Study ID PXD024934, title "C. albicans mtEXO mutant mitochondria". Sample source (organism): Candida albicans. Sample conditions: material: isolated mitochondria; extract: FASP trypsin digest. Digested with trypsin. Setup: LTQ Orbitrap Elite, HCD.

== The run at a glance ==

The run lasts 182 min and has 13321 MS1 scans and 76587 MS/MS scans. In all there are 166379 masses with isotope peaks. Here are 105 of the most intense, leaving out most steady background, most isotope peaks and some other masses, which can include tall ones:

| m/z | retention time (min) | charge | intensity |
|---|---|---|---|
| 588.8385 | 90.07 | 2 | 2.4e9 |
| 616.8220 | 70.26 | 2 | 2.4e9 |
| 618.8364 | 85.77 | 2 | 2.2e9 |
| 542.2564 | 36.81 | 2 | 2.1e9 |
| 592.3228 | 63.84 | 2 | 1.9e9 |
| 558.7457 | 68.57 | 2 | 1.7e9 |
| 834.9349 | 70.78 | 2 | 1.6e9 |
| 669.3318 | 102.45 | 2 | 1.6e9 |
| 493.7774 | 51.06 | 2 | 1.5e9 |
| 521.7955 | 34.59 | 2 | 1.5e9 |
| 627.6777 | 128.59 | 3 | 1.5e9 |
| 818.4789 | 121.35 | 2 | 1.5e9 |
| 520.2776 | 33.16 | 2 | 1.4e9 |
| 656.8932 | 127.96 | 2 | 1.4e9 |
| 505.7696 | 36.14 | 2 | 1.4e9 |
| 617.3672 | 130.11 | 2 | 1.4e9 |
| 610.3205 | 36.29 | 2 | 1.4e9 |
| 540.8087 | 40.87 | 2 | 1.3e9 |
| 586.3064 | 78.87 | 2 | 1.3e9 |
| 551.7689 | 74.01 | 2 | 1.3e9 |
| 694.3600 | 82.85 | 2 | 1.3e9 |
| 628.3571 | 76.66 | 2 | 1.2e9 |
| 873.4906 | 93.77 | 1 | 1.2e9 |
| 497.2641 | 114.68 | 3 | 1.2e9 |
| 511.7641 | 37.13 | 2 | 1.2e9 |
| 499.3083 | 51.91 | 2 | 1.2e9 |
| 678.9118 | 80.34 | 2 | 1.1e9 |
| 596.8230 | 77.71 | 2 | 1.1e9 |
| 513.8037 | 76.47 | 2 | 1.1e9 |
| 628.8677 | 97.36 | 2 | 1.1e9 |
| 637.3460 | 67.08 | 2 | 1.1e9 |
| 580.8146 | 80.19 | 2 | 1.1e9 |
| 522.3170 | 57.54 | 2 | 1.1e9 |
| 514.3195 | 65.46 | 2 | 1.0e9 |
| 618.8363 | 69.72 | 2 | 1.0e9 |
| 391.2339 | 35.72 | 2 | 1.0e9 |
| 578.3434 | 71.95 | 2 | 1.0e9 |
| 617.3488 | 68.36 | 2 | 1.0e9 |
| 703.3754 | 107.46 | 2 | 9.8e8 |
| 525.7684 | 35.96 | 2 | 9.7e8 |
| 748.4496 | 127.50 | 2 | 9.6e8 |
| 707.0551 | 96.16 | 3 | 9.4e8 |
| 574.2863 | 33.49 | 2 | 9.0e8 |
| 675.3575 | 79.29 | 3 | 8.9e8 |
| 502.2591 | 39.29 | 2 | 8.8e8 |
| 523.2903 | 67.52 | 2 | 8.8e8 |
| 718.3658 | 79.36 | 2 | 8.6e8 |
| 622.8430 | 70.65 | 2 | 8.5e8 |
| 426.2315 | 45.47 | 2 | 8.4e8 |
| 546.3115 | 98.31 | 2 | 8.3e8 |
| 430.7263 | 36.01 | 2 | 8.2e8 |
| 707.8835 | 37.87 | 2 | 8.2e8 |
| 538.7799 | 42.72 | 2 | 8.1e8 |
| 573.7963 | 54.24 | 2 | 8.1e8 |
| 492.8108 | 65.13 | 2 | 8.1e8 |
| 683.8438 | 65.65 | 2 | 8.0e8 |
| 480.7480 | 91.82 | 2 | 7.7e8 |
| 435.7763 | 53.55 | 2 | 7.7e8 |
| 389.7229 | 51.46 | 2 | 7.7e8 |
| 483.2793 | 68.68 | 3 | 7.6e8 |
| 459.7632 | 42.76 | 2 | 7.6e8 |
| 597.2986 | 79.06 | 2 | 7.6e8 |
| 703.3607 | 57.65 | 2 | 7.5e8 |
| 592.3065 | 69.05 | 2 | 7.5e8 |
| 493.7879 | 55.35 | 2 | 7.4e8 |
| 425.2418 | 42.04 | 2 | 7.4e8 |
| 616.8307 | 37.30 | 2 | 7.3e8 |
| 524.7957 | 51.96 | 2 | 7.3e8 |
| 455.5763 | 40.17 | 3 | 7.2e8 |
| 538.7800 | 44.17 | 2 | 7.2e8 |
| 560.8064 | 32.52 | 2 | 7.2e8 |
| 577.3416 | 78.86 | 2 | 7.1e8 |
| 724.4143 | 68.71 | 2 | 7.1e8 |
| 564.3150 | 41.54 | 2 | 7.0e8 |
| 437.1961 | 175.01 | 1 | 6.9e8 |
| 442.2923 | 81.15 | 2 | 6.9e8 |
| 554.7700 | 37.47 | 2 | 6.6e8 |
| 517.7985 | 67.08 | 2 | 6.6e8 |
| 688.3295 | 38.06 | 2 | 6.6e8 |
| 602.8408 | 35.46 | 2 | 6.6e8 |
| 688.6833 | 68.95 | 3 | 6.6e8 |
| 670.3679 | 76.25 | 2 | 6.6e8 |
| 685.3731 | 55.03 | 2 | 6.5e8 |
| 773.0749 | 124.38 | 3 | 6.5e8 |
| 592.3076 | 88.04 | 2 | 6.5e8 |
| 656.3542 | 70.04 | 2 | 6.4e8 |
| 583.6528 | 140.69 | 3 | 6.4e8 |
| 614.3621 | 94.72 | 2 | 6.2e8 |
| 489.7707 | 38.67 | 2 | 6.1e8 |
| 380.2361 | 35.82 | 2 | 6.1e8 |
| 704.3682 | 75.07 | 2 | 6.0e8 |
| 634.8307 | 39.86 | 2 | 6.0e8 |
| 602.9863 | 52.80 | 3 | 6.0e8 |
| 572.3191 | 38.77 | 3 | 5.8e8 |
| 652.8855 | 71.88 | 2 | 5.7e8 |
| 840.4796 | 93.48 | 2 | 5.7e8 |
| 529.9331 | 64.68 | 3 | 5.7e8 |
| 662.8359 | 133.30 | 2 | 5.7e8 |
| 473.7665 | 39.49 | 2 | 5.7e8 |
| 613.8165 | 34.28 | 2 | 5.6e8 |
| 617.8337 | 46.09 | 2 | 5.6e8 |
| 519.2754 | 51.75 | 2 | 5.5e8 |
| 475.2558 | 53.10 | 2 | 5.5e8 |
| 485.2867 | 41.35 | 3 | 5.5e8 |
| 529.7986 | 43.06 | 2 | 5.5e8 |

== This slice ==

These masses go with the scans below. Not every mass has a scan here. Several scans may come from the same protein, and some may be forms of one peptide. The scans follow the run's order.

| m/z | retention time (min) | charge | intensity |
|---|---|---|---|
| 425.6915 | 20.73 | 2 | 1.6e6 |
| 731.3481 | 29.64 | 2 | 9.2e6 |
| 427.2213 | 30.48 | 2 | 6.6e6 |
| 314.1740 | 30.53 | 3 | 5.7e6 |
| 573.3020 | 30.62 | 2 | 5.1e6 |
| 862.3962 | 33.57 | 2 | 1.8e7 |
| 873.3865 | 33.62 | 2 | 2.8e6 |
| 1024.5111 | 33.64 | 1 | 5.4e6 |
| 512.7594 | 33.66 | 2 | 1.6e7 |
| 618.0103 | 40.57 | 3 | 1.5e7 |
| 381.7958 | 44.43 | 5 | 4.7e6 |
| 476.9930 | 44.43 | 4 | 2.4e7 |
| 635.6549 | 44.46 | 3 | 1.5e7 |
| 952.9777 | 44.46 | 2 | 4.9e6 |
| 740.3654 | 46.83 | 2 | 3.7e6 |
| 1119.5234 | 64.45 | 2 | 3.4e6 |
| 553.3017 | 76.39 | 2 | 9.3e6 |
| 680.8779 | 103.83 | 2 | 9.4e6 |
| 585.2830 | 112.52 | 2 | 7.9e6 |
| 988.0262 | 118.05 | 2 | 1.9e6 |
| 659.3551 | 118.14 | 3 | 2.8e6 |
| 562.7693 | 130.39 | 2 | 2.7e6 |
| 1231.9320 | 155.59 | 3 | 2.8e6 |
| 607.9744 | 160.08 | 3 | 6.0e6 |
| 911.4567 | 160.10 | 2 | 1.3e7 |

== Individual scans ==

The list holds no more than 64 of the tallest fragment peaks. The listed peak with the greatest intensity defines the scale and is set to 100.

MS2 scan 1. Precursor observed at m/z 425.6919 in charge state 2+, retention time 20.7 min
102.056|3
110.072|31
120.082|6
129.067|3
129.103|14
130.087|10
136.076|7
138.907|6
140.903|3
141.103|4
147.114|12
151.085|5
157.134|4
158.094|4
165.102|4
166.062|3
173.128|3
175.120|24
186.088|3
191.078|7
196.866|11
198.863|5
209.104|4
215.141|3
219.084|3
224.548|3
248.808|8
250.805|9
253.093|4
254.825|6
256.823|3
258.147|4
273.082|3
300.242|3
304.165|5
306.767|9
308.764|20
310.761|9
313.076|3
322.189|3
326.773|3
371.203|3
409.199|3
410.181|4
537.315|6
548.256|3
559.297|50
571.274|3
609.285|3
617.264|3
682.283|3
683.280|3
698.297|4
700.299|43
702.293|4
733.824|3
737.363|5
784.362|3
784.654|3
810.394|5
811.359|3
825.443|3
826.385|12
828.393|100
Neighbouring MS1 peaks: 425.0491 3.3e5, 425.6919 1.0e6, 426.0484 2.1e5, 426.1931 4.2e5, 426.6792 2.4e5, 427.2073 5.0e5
Marked peaks: no assignments
Sequence: unknown

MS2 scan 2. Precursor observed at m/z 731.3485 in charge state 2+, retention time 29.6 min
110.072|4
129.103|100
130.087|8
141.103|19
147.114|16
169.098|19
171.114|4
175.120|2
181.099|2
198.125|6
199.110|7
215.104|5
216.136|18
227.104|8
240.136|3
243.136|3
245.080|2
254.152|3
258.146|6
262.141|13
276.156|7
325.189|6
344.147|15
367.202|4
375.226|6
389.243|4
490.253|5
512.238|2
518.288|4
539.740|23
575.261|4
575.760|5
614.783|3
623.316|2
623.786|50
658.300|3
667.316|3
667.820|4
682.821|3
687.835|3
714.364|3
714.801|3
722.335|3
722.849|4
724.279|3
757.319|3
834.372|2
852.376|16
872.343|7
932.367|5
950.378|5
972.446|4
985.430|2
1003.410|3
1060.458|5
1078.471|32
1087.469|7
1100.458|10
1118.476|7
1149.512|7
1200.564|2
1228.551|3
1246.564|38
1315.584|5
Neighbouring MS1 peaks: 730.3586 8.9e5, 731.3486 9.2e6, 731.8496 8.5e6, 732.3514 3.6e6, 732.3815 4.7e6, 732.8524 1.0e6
Marked peaks: no assignments
Sequence: not identified

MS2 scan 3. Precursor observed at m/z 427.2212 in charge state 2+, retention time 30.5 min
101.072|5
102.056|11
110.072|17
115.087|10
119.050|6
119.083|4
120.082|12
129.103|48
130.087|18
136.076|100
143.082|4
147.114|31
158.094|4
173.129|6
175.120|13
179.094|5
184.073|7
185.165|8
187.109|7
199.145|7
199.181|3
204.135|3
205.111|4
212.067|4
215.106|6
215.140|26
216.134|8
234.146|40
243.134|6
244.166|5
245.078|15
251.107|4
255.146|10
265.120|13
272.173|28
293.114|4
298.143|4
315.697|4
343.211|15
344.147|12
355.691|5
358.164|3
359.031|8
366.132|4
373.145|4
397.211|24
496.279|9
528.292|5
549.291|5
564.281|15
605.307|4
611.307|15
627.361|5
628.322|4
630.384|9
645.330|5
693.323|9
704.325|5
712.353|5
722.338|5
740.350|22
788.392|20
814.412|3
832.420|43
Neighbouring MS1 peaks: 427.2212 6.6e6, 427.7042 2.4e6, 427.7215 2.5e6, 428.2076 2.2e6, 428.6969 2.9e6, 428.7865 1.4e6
Marked peaks:
y1 147.114
y2 234.146
y3 397.211
y4 496.279
y5 611.307
y6 740.350
b2 243.134
b3 358.164
y1-H2O 129.103
y1-NH3 130.087
y2-H2O 216.134
y6-H2O 722.338
a2 215.140
int(EDV) 344.147
immonium E 102.056
immonium Y 136.076
Sequence: IEDVYSK (confidence 0.99)

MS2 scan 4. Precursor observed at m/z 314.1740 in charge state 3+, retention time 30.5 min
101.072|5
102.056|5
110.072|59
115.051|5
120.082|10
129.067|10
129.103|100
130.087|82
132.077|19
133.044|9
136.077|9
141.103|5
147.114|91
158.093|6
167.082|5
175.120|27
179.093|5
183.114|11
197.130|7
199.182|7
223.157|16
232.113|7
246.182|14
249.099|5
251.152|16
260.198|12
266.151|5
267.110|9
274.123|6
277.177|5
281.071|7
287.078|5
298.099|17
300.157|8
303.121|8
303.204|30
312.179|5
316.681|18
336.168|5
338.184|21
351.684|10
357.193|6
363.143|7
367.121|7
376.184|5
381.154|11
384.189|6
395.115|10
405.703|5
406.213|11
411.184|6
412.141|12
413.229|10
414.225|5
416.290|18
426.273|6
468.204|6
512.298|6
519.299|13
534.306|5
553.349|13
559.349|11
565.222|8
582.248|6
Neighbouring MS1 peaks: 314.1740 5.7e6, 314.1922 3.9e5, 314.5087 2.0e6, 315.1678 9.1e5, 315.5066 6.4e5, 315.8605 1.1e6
Marked peaks:
y1 147.114
y2 246.182
y3 303.204
y4 416.290
y5 553.349
y5²⁺ 277.177
y6²⁺ 357.193
y1-H2O 129.103
y1-NH3 130.087
y7-NH3²⁺ 405.703
int(C[Carbamidomethyl]HI) 411.184
int(NC[Carbamidomethyl]H) 412.141
int(C[Carbamidomethyl]HIG) 468.204
immonium H 110.072
immonium C(cam) 133.044
Sequence: LNC[Carbamidomethyl]HIGVK (confidence 0.99)

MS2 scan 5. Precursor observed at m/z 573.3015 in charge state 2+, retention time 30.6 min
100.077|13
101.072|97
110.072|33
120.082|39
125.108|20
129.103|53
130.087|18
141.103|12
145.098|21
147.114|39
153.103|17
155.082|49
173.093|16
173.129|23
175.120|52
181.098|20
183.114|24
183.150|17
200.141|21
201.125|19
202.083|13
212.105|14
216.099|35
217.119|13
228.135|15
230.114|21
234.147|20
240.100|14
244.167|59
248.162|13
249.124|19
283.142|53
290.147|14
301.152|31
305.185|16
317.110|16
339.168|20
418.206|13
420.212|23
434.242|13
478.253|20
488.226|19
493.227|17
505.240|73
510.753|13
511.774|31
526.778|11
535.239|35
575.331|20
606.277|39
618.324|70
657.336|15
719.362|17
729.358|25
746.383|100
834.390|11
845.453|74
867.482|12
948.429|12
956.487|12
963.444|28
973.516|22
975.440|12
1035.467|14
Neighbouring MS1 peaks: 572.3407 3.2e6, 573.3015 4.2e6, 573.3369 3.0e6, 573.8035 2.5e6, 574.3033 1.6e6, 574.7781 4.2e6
Marked peaks:
y1 175.120
y2 290.147
y3 418.206
y4 505.240
y5 618.324
y6 746.383
y7 845.453
y8 973.516
b2 173.093
b3 301.152
y6-NH3 729.358
y8-NH3 956.487
y8-H2O²⁺ 478.253
b2-H2O 155.082
b3-H2O 283.142
a2 145.098
immonium Q 101.072
Sequence: ATQVQLSQDR (confidence 0.99)

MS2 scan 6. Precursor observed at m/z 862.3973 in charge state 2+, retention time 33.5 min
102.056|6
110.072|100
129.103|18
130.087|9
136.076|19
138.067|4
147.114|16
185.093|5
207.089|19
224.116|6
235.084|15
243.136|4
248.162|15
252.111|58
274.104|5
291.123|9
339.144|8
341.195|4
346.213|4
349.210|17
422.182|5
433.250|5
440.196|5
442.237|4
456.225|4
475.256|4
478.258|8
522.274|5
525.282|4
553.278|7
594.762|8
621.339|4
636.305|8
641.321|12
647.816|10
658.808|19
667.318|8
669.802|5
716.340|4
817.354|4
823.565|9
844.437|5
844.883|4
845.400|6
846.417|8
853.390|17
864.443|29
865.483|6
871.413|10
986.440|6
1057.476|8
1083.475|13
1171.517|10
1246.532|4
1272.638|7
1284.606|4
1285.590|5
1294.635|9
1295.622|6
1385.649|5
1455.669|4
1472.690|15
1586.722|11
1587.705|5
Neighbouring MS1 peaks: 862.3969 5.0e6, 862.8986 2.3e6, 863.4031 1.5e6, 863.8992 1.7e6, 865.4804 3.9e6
Marked peaks:
y1 147.114
y2 248.162
y3 349.210
y4 478.258
y5 641.321
y7 871.413
y8 986.440
y9 1057.476
y10 1171.517
y11 1284.606
y12 1385.649
y13 1472.690
y14 1586.722
b2 252.111
b3 339.144
b4 440.196
b5 553.278
b6 667.318
b8 853.390
b10 1083.475
b11 1246.532
y1-H2O 129.103
y1-NH3 130.087
y13-NH3 1455.669
b2-NH3 235.084
b4-H2O 422.182
a2 224.116
a5 525.282
immonium E 102.056
immonium H 110.072
immonium Y 136.076
Sequence: HNSTLNADTEYETTK (confidence 0.99)

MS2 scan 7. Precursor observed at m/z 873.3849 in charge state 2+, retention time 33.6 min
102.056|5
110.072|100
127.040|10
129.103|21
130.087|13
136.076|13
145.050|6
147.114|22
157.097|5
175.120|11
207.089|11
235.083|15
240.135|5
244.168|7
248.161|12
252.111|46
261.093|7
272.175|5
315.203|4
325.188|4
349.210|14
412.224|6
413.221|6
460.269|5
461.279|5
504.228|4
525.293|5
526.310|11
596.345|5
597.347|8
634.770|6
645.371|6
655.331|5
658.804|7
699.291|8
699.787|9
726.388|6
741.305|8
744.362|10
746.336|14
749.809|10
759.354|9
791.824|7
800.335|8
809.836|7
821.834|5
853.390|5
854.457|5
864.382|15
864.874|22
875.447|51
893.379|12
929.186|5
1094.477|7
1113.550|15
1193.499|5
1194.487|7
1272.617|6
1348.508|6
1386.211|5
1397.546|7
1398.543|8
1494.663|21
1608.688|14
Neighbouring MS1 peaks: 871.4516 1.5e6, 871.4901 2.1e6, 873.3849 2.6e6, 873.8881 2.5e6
Against scan 6, the neutral mass is about 21.98 Da heavier. Recurring here: scan 6's b2, b8, y1, y2 and y3. Moved by the same mass: that scan's y7 to 893.379, y10 to 1193.499, y13 to 1494.663, y14 to 1608.688.
Marked peaks:
y1 147.114
y2 248.161
y3 349.210
y7 893.379
y10 1193.499
y13 1494.663
y14 1608.688
b2 252.111
b8 853.390
b11²⁺ 634.770
b12 1397.546
b12²⁺ 699.291
b13²⁺ 749.809
b14²⁺ 800.335
y1-H2O 129.103
y1-NH3 130.087
b2-NH3 235.083
b13-NH3²⁺ 741.305
b14-NH3²⁺ 791.824
parent-H2O²⁺ 864.382
parent-NH3²⁺ 864.874
immonium E 102.056
immonium H 110.072
immonium Y 136.076
b12²⁺ iso1 699.787
b12 iso1 1398.543
Sequence: HNSTLNADTEYETTK, carrying a sodium ion in place of a proton (+21.982 Da) at an undetermined site (confidence 0.90)

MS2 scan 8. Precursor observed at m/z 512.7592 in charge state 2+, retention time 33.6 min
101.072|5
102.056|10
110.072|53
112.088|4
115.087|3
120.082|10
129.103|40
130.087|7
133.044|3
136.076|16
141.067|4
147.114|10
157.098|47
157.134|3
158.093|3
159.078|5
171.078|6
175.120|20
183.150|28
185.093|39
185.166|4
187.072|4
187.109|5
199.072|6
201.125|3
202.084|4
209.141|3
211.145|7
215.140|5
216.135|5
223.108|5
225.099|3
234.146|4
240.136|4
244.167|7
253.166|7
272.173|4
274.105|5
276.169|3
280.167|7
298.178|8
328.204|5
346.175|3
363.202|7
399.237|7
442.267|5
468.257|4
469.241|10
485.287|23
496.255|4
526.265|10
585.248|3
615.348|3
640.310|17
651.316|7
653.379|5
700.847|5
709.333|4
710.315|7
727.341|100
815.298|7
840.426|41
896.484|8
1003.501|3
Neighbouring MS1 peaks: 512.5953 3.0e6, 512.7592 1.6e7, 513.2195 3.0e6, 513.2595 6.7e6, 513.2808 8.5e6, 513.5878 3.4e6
Marked peaks:
y1 175.120
y2 276.169
y3 363.202
y4 526.265
y5 640.310
y6 727.341
y7 840.426
y8²⁺ 469.241
b2 185.093
b3 298.178
y1-NH3 158.093
y3-NH3 346.175
y6-H2O 709.333
y6-NH3 710.315
b3-H2O 280.167
a2 157.098
int(PI-CO) 183.150
int(IS) 201.125
int(SN) 202.084
int(PI) 211.145
immonium R-NH3 112.088
immonium Y 136.076
Sequence: SPISNYSTR (confidence 0.99)

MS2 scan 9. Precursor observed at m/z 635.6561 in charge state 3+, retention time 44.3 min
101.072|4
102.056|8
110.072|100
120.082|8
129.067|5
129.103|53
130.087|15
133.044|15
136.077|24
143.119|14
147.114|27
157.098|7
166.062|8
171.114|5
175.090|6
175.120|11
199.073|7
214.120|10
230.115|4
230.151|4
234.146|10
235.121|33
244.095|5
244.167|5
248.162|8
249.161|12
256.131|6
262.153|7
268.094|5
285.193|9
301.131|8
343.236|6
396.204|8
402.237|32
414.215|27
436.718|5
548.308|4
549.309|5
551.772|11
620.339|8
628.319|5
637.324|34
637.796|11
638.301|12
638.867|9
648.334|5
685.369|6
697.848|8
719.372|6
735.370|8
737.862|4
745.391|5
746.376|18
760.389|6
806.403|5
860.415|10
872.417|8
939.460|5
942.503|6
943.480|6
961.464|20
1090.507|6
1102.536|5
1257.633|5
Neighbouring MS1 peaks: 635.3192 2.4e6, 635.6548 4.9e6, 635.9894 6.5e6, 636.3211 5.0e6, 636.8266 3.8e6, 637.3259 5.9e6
Marked peaks:
y1 147.114
y2 248.162
y4 402.237
y5 549.309
y6 620.339
y7 735.370
y8 872.417
y8²⁺ 436.718
y12 1257.633
y13²⁺ 697.848
y14²⁺ 746.376
b3 414.215
b5 648.334
b6 719.372
b7 806.403
y1-H2O 129.103
y1-NH3 130.087
y2-H2O 230.151
y14-NH3²⁺ 737.862
b3-H2O 396.204
a2 249.161
int(HP) 235.121
int(PGT) 256.131
int(YH) 301.131
immonium H 110.072
immonium F 120.082
immonium Y 136.077
Sequence: IYHPHASINHDAFPGTK (confidence 0.99)

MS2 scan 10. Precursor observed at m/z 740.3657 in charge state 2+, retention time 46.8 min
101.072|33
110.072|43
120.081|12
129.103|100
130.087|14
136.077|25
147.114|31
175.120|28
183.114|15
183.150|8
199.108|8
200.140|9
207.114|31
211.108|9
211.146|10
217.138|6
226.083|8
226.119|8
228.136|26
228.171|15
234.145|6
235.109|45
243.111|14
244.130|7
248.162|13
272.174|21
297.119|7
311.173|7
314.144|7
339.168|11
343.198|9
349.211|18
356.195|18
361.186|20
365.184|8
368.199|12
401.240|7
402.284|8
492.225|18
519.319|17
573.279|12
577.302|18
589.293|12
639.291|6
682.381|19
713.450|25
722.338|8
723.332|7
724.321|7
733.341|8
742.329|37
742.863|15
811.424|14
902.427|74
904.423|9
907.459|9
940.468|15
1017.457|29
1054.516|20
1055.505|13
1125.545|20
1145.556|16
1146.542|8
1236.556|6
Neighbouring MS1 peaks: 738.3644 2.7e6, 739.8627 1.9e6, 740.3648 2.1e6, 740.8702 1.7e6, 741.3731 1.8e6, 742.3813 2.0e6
Marked peaks:
y1 175.120
y3 361.186
y5 589.293
y8 902.427
y9 1017.457
y10 1145.556
y10²⁺ 573.279
b2 235.109
b5 577.302
a2 207.114
int(VKD) 343.198
immonium Y 136.077
Sequence: AYVKDPTDLDGER isolated at M+1 (confidence 0.99)

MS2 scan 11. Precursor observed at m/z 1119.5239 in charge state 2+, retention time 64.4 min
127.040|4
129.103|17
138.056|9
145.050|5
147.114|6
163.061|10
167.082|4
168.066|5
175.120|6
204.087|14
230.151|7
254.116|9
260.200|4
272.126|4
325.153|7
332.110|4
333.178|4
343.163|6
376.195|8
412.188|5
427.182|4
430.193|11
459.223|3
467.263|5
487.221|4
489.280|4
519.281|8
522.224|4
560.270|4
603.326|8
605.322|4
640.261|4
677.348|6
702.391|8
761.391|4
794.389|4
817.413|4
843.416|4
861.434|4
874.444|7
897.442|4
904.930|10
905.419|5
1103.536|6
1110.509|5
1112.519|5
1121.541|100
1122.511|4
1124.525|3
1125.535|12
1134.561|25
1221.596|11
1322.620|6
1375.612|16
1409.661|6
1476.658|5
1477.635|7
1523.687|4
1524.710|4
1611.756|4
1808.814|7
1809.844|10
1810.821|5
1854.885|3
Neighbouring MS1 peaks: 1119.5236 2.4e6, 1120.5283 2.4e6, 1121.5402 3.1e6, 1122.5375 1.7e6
Marked peaks:
y1 147.114
y4 522.224
y11 1375.612
y12 1476.658
b2 230.151
b4 459.223
b5 560.270
b8 861.434
y1-H2O 129.103
Sequence: TKNDTSLTPLEQQEEDEMK isolated at M+2 (confidence 0.90)

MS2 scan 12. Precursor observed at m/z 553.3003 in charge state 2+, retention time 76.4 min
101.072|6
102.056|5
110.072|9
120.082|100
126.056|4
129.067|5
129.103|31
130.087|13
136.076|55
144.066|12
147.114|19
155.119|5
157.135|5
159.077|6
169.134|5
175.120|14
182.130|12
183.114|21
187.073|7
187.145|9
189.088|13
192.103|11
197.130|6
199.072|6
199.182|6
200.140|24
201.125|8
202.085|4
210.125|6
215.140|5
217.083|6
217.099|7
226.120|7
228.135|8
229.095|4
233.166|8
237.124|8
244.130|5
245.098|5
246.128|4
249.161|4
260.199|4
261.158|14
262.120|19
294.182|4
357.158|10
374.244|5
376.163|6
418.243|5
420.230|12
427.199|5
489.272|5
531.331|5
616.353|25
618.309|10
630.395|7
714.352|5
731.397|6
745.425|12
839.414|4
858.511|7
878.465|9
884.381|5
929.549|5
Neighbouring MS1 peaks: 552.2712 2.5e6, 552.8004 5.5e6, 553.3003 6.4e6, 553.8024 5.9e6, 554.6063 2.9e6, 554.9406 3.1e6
Marked peaks:
y1 147.114
y2 261.158
y3 374.244
y4 489.272
y5 618.309
y6 731.397
y7 878.465
b2 228.135
y1-H2O 129.103
y1-NH3 130.087
y2-NH3 244.130
b2-H2O 210.125
b6-H2O 714.352
a1 101.072
a2 200.140
immonium E 102.056
immonium F 120.082
Sequence: QVFLEDLNK (confidence 0.99)

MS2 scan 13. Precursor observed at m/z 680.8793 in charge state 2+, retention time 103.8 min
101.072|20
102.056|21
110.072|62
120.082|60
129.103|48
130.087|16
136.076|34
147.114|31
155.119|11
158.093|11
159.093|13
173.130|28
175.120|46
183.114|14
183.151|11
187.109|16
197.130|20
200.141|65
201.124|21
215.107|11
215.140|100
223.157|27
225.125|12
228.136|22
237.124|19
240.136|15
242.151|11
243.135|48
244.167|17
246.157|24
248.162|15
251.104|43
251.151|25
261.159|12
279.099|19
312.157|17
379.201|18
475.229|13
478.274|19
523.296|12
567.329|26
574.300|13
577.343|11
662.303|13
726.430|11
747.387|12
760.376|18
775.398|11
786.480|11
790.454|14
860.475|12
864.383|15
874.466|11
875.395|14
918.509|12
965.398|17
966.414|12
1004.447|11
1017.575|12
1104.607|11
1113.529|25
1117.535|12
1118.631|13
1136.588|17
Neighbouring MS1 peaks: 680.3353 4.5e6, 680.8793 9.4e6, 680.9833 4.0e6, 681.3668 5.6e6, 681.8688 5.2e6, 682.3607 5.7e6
Marked peaks:
y1 147.114
y2 248.162
y3 379.201
y4 478.274
y5 577.343
y7 790.454
y8 918.509
y10 1118.631
b2 243.135
y1-H2O 129.103
y1-NH3 130.087
b2-H2O 225.125
b3-H2O 312.157
a1 102.056
a2 215.140
immonium Q 101.072
Sequence: EISLQNVVVMTK (confidence 0.99)
Probably co-isolated: LELEDWVANDR/2 at m/z 680.34, with y1 175.120, y4 475.229, y5 574.300, y6 760.376, y8 1004.447, y9 1117.535

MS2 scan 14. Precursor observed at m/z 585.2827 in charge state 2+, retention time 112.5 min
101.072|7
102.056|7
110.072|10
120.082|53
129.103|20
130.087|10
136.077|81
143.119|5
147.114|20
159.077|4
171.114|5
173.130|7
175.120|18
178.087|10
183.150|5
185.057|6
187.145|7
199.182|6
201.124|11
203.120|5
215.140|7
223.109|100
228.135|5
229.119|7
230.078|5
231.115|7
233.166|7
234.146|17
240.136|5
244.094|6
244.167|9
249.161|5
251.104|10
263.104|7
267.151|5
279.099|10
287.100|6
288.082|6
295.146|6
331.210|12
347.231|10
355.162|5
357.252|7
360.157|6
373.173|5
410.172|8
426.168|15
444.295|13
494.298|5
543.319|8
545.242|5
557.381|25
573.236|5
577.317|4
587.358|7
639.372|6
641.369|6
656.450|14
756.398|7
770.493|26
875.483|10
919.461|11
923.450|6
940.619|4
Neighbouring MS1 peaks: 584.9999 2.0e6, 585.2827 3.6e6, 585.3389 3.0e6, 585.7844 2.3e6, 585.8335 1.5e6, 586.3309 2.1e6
Marked peaks:
y1 147.114
y2 234.146
y3 347.231
y4 494.298
y5 641.369
y6 756.398
y7 919.461
b2 251.104
y1-H2O 129.103
y1-NH3 130.087
a2 223.109
int(IS-CO) 173.130
int(IS) 201.124
int(DF) 263.104
int(FF-CO) 267.151
int(YD) 279.099
int(FF) 295.146
int(DFF) 410.172
int(YDF) 426.168
int(YDFF) 573.236
immonium F 120.082
immonium Y 136.077
Sequence: SYYDFFISK (confidence 0.99)

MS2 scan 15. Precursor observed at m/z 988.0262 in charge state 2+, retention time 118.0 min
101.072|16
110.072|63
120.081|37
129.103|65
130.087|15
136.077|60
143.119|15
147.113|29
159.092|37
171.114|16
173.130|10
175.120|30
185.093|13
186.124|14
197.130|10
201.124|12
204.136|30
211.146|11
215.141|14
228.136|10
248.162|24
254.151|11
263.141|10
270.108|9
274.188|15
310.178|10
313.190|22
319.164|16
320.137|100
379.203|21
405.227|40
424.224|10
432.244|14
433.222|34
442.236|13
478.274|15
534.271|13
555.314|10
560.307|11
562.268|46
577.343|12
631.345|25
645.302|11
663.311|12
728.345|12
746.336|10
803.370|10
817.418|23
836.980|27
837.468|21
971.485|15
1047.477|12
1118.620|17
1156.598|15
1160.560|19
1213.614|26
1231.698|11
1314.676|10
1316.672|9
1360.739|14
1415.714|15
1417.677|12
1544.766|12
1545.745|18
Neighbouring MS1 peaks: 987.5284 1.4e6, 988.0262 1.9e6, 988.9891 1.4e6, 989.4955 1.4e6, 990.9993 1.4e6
Marked peaks:
y1 147.113
y2 248.162
y3 379.203
y4 478.274
y5 577.343
y10 1118.620
y11 1231.698
y12 1360.739
y15²⁺ 836.980
y1-H2O 129.103
y1-NH3 130.087
y5-NH3 560.307
immonium Q 101.072
immonium W 159.092
Sequence: WDPSKEISLQNVVVMTK isolated at M+1 (confidence 0.99)

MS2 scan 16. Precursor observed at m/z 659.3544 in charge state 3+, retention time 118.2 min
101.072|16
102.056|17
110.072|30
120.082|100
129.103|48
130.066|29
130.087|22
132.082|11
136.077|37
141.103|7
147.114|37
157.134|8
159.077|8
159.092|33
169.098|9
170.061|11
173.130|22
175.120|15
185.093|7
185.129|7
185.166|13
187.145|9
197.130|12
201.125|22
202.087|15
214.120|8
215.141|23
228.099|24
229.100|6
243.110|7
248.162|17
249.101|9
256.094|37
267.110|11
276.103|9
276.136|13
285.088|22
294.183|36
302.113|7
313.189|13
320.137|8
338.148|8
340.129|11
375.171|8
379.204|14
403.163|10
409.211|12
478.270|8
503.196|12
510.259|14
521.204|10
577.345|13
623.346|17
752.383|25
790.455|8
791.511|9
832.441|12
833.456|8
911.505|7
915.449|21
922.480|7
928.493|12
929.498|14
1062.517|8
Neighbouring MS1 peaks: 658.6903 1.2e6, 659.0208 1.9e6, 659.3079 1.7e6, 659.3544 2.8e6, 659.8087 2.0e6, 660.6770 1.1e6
Marked peaks:
y1 147.114
y2 248.162
y3 379.204
y4 478.270
y5 577.345
y7 790.455
b2 302.113
y1-H2O 129.103
y1-NH3 130.087
immonium Q 101.072
immonium E 102.056
immonium W 159.092
Sequence: WDPSKEISLQNVVVMTK isolated at M+2 (confidence 0.90)

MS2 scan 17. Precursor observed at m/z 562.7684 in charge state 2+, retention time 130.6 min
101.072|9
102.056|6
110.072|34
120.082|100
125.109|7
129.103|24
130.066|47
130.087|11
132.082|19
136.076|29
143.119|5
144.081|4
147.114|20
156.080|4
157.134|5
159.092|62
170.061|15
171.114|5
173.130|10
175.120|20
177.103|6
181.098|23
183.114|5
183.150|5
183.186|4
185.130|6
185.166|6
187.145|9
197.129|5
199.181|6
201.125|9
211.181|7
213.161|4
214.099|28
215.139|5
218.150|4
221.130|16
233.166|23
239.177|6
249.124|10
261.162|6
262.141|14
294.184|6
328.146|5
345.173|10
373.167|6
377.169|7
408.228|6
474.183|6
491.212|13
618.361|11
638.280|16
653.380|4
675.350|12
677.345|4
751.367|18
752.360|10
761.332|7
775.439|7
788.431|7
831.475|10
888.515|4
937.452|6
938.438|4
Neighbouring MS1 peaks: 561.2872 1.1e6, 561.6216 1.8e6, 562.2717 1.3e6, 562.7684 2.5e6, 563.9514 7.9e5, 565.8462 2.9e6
Marked peaks:
y1 147.114
y2 262.141
y3 377.169
y4 491.212
y5 638.280
y6 751.367
y7 937.452
b2 373.167
y1-H2O 129.103
y1-NH3 130.087
y4-NH3 474.183
a2 345.173
immonium F 120.082
immonium W 159.092
Sequence: WWLFNDDK isolated at M+1 (confidence 0.99)

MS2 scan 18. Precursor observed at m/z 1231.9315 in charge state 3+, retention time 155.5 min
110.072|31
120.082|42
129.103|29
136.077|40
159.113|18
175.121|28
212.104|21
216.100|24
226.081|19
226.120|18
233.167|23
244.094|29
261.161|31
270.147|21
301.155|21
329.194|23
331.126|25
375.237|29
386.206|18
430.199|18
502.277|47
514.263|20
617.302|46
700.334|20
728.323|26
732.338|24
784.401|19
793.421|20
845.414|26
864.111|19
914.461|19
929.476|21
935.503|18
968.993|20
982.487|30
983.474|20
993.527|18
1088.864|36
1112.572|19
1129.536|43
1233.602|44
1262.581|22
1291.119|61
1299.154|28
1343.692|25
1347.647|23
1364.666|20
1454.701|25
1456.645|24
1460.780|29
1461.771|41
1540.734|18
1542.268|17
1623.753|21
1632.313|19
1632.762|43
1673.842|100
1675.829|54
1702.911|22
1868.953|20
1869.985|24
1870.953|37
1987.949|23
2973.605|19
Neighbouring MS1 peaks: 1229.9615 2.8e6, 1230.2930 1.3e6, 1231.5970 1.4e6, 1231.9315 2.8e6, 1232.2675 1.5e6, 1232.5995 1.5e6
Marked peaks:
y1 175.121
y4 502.277
y5 617.302
y6 732.338
y7 845.414
y8 982.487
y9 1129.536
y11 1343.692
y17²⁺ 993.527
y21²⁺ 1262.581
y22²⁺ 1291.119
y23²⁺ 1347.647
y29²⁺ 1632.313
b3 301.155
b4 430.199
b11 1112.572
y12-NH3 1454.701
y13-NH3²⁺ 784.401
y29-NH3²⁺ 1623.753
a2 159.113
int(SNE) 331.126
int(GLTN) 386.206
immonium H 110.072
immonium F 120.082
immonium Y 136.077
Sequence: VSNEPSGLTNLGNTC[Carbamidomethyl]YLNSSLQTIFHIDDVNNR isolated at M+1 (confidence 0.90)

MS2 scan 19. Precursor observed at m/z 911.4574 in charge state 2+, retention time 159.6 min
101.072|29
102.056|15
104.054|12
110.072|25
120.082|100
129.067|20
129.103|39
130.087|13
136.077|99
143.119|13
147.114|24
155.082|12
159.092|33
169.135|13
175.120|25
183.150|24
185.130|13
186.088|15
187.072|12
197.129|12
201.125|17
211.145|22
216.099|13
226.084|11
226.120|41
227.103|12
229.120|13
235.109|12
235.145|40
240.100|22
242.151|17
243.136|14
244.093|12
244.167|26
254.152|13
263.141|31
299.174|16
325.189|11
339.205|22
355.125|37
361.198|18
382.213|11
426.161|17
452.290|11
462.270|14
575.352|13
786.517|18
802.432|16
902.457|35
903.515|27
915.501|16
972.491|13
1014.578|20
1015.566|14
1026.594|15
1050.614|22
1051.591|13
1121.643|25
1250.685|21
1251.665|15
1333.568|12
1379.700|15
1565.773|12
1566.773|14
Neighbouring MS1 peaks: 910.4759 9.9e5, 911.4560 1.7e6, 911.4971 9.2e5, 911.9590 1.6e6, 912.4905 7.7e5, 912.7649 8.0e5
Marked peaks:
y1 175.120
y4 462.270
y5 575.352
y8 903.515
y9 1050.614
y10 1121.643
y11 1250.685
y12 1379.700
y14 1565.773
b2-NH3 240.100
b3-NH3 355.125
b4-NH3 426.161
a1 101.072
parent-H2O²⁺ 902.457
immonium E 102.056
immonium F 120.082
y14 iso1 1566.773
Sequence: QQDAEEAFSQILSSLR (confidence 0.99)

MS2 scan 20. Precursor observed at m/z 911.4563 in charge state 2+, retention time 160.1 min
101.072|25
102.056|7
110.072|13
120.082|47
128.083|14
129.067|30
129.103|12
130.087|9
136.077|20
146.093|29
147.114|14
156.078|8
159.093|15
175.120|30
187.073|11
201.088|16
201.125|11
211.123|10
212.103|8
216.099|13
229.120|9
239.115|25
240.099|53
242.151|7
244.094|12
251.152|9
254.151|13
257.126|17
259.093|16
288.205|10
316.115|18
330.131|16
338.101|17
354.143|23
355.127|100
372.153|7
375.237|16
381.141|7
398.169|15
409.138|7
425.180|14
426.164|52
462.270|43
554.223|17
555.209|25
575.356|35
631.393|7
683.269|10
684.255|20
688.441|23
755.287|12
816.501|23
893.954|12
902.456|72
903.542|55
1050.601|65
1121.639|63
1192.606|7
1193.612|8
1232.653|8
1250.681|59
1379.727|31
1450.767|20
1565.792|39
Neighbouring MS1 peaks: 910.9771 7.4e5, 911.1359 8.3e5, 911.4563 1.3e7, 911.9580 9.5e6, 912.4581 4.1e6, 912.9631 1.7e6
The same precursor as scan 19. Shared peaks include scan 19's y1, y4, y5, y9, y10, y11, y12 and y14.
Marked peaks:
y1 175.120
y2 288.205
y3 375.237
y4 462.270
y5 575.356
y6 688.441
y7 816.501
y9 1050.601
y10 1121.639
y11 1250.681
y12 1379.727
y13 1450.767
y14 1565.792
b2 257.126
b3 372.153
b2-H2O 239.115
b2-NH3 240.099
b3-H2O 354.143
b3-NH3 355.127
b4-H2O 425.180
b4-NH3 426.164
b5-H2O 554.223
b5-NH3 555.209
b6-H2O 683.269
b6-NH3 684.255
b7-NH3 755.287
a1 101.072
parent-H2O²⁺ 902.456
int(DA) 187.073
int(AE) 201.088
int(LS) 201.125
int(SQ) 216.099
int(QI) 242.151
int(QD) 244.094
int(EE) 259.093
int(DAE) 316.115
int(AEE) 330.131
immonium E 102.056
immonium F 120.082
Sequence: QQDAEEAFSQILSSLR (confidence 0.99)

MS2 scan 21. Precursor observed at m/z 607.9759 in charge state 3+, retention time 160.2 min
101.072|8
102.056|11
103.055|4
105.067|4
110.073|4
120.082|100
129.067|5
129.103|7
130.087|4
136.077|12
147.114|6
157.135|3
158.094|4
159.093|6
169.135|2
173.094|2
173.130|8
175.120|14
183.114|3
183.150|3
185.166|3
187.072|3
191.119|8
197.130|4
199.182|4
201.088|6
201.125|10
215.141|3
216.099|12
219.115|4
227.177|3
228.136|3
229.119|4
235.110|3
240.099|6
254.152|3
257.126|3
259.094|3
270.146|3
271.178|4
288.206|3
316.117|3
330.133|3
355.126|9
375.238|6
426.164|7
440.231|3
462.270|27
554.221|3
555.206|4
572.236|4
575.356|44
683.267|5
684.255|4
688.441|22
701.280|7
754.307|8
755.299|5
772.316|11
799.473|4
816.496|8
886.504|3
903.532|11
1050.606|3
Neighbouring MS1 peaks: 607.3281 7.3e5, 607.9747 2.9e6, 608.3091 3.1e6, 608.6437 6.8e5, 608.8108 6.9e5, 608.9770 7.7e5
Same neutral mass as scan 19, in a different charge state. Shared peaks include that scan's y1, y4, y5, y8 and y9.
Marked peaks:
y1 175.120
y2 288.206
y3 375.238
y4 462.270
y5 575.356
y6 688.441
y7 816.496
y8 903.532
y9 1050.606
b2 257.126
b5 572.236
b6 701.280
b7 772.316
y1-NH3 158.094
y2-NH3 271.178
y7-NH3 799.473
y8-NH3 886.504
b2-NH3 240.099
b3-NH3 355.126
b4-NH3 426.164
b5-H2O 554.221
b5-NH3 555.206
b6-H2O 683.267
b6-NH3 684.255
b7-H2O 754.307
a1 101.072
int(AE-CO) 173.094
int(LS-CO) 173.130
int(LS-H2O) 183.114
int(DA) 187.072
int(AF-CO) 191.119
int(IL-CO) 199.182
int(AE) 201.088
int(LS) 201.125
int(SQ) 216.099
int(AF) 219.115
int(IL) 227.177
int(FS) 235.110
int(EE) 259.094
int(DAE) 316.117
int(AEE) 330.133
immonium E 102.056
immonium F 120.082
Sequence: QQDAEEAFSQILSSLR (confidence 0.99)

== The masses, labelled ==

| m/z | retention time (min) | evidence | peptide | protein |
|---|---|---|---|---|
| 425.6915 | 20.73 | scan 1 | unassigned | - |
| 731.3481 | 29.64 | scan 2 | unassigned | - |
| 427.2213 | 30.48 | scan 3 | IEDVYSK | HMA1 |
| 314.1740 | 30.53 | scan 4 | LNC[Carbamidomethyl]HIGVK | UBP6 |
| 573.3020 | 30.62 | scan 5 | ATQVQLSQDR | NTF2 domain-containing protein (A0A1D8PQC8) |
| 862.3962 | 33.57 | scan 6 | HNSTLNADTEYETTK | UBP6 |
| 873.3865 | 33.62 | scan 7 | HNSTLNADTEYETTK, carrying a sodium ion in place of a proton (+21.982 Da) at an undetermined site | UBP6 |
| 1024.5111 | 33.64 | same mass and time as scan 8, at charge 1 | SPISNYSTR | HMA1 |
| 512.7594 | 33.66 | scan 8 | SPISNYSTR | HMA1 |
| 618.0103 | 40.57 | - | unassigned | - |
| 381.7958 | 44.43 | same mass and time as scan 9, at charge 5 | IYHPHASINHDAFPGTK | NTF2 domain-containing protein (A0A1D8PQC8) |
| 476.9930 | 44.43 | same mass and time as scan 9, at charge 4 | IYHPHASINHDAFPGTK | NTF2 domain-containing protein (A0A1D8PQC8) |
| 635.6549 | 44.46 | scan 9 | IYHPHASINHDAFPGTK | NTF2 domain-containing protein (A0A1D8PQC8) |
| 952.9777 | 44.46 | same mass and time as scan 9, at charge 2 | IYHPHASINHDAFPGTK | NTF2 domain-containing protein (A0A1D8PQC8) |
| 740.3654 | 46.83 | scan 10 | AYVKDPTDLDGER isolated at M+1 | UBP6 |
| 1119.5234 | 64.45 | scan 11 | TKNDTSLTPLEQQEEDEMK isolated at M+2 | UBP6 |
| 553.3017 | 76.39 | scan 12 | QVFLEDLNK | UBP6 |
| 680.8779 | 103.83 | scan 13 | EISLQNVVVMTK | HMA1 |
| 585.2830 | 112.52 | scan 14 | SYYDFFISK | NTF2 domain-containing protein (A0A1D8PQC8) |
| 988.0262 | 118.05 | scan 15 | WDPSKEISLQNVVVMTK isolated at M+1 | HMA1 |
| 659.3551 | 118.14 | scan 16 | WDPSKEISLQNVVVMTK isolated at M+2 | HMA1 |
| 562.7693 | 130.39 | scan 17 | WWLFNDDK isolated at M+1 | UBP6 |
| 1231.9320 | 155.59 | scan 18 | VSNEPSGLTNLGNTC[Carbamidomethyl]YLNSSLQTIFHIDDVNNR isolated at M+1 | UBP6 |
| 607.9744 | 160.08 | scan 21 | QQDAEEAFSQILSSLR | UBP6 |
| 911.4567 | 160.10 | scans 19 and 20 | QQDAEEAFSQILSSLR | UBP6 |

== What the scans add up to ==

- Scans 3, 8, 13, 15 and 16: 4 peptides of tRNA threonylcarbamoyladenosine dehydratase (HMA1, A0A1D8PG18). These scans cover residues 361-369, 375-391 and 408-414 of its 434 residues.
- Scans 4, 6, 7, 10, 11, 12, 17, 18, 19, 20 and 21: 8 peptides of Ubiquitin carboxyl-terminal hydrolase (UBP6, A0A1D8PC77). These scans cover residues 84-92, 98-130, 190-205, 241-248, 267-281, 357-375 and 427-447 of its 478 residues.
- Scans 5, 9 and 14: 3 peptides of NTF2 domain-containing protein (CAALFM_C604290WA, A0A1D8PQC8). These scans cover residues 46-55, 66-74 and 81-97 of its 622 residues.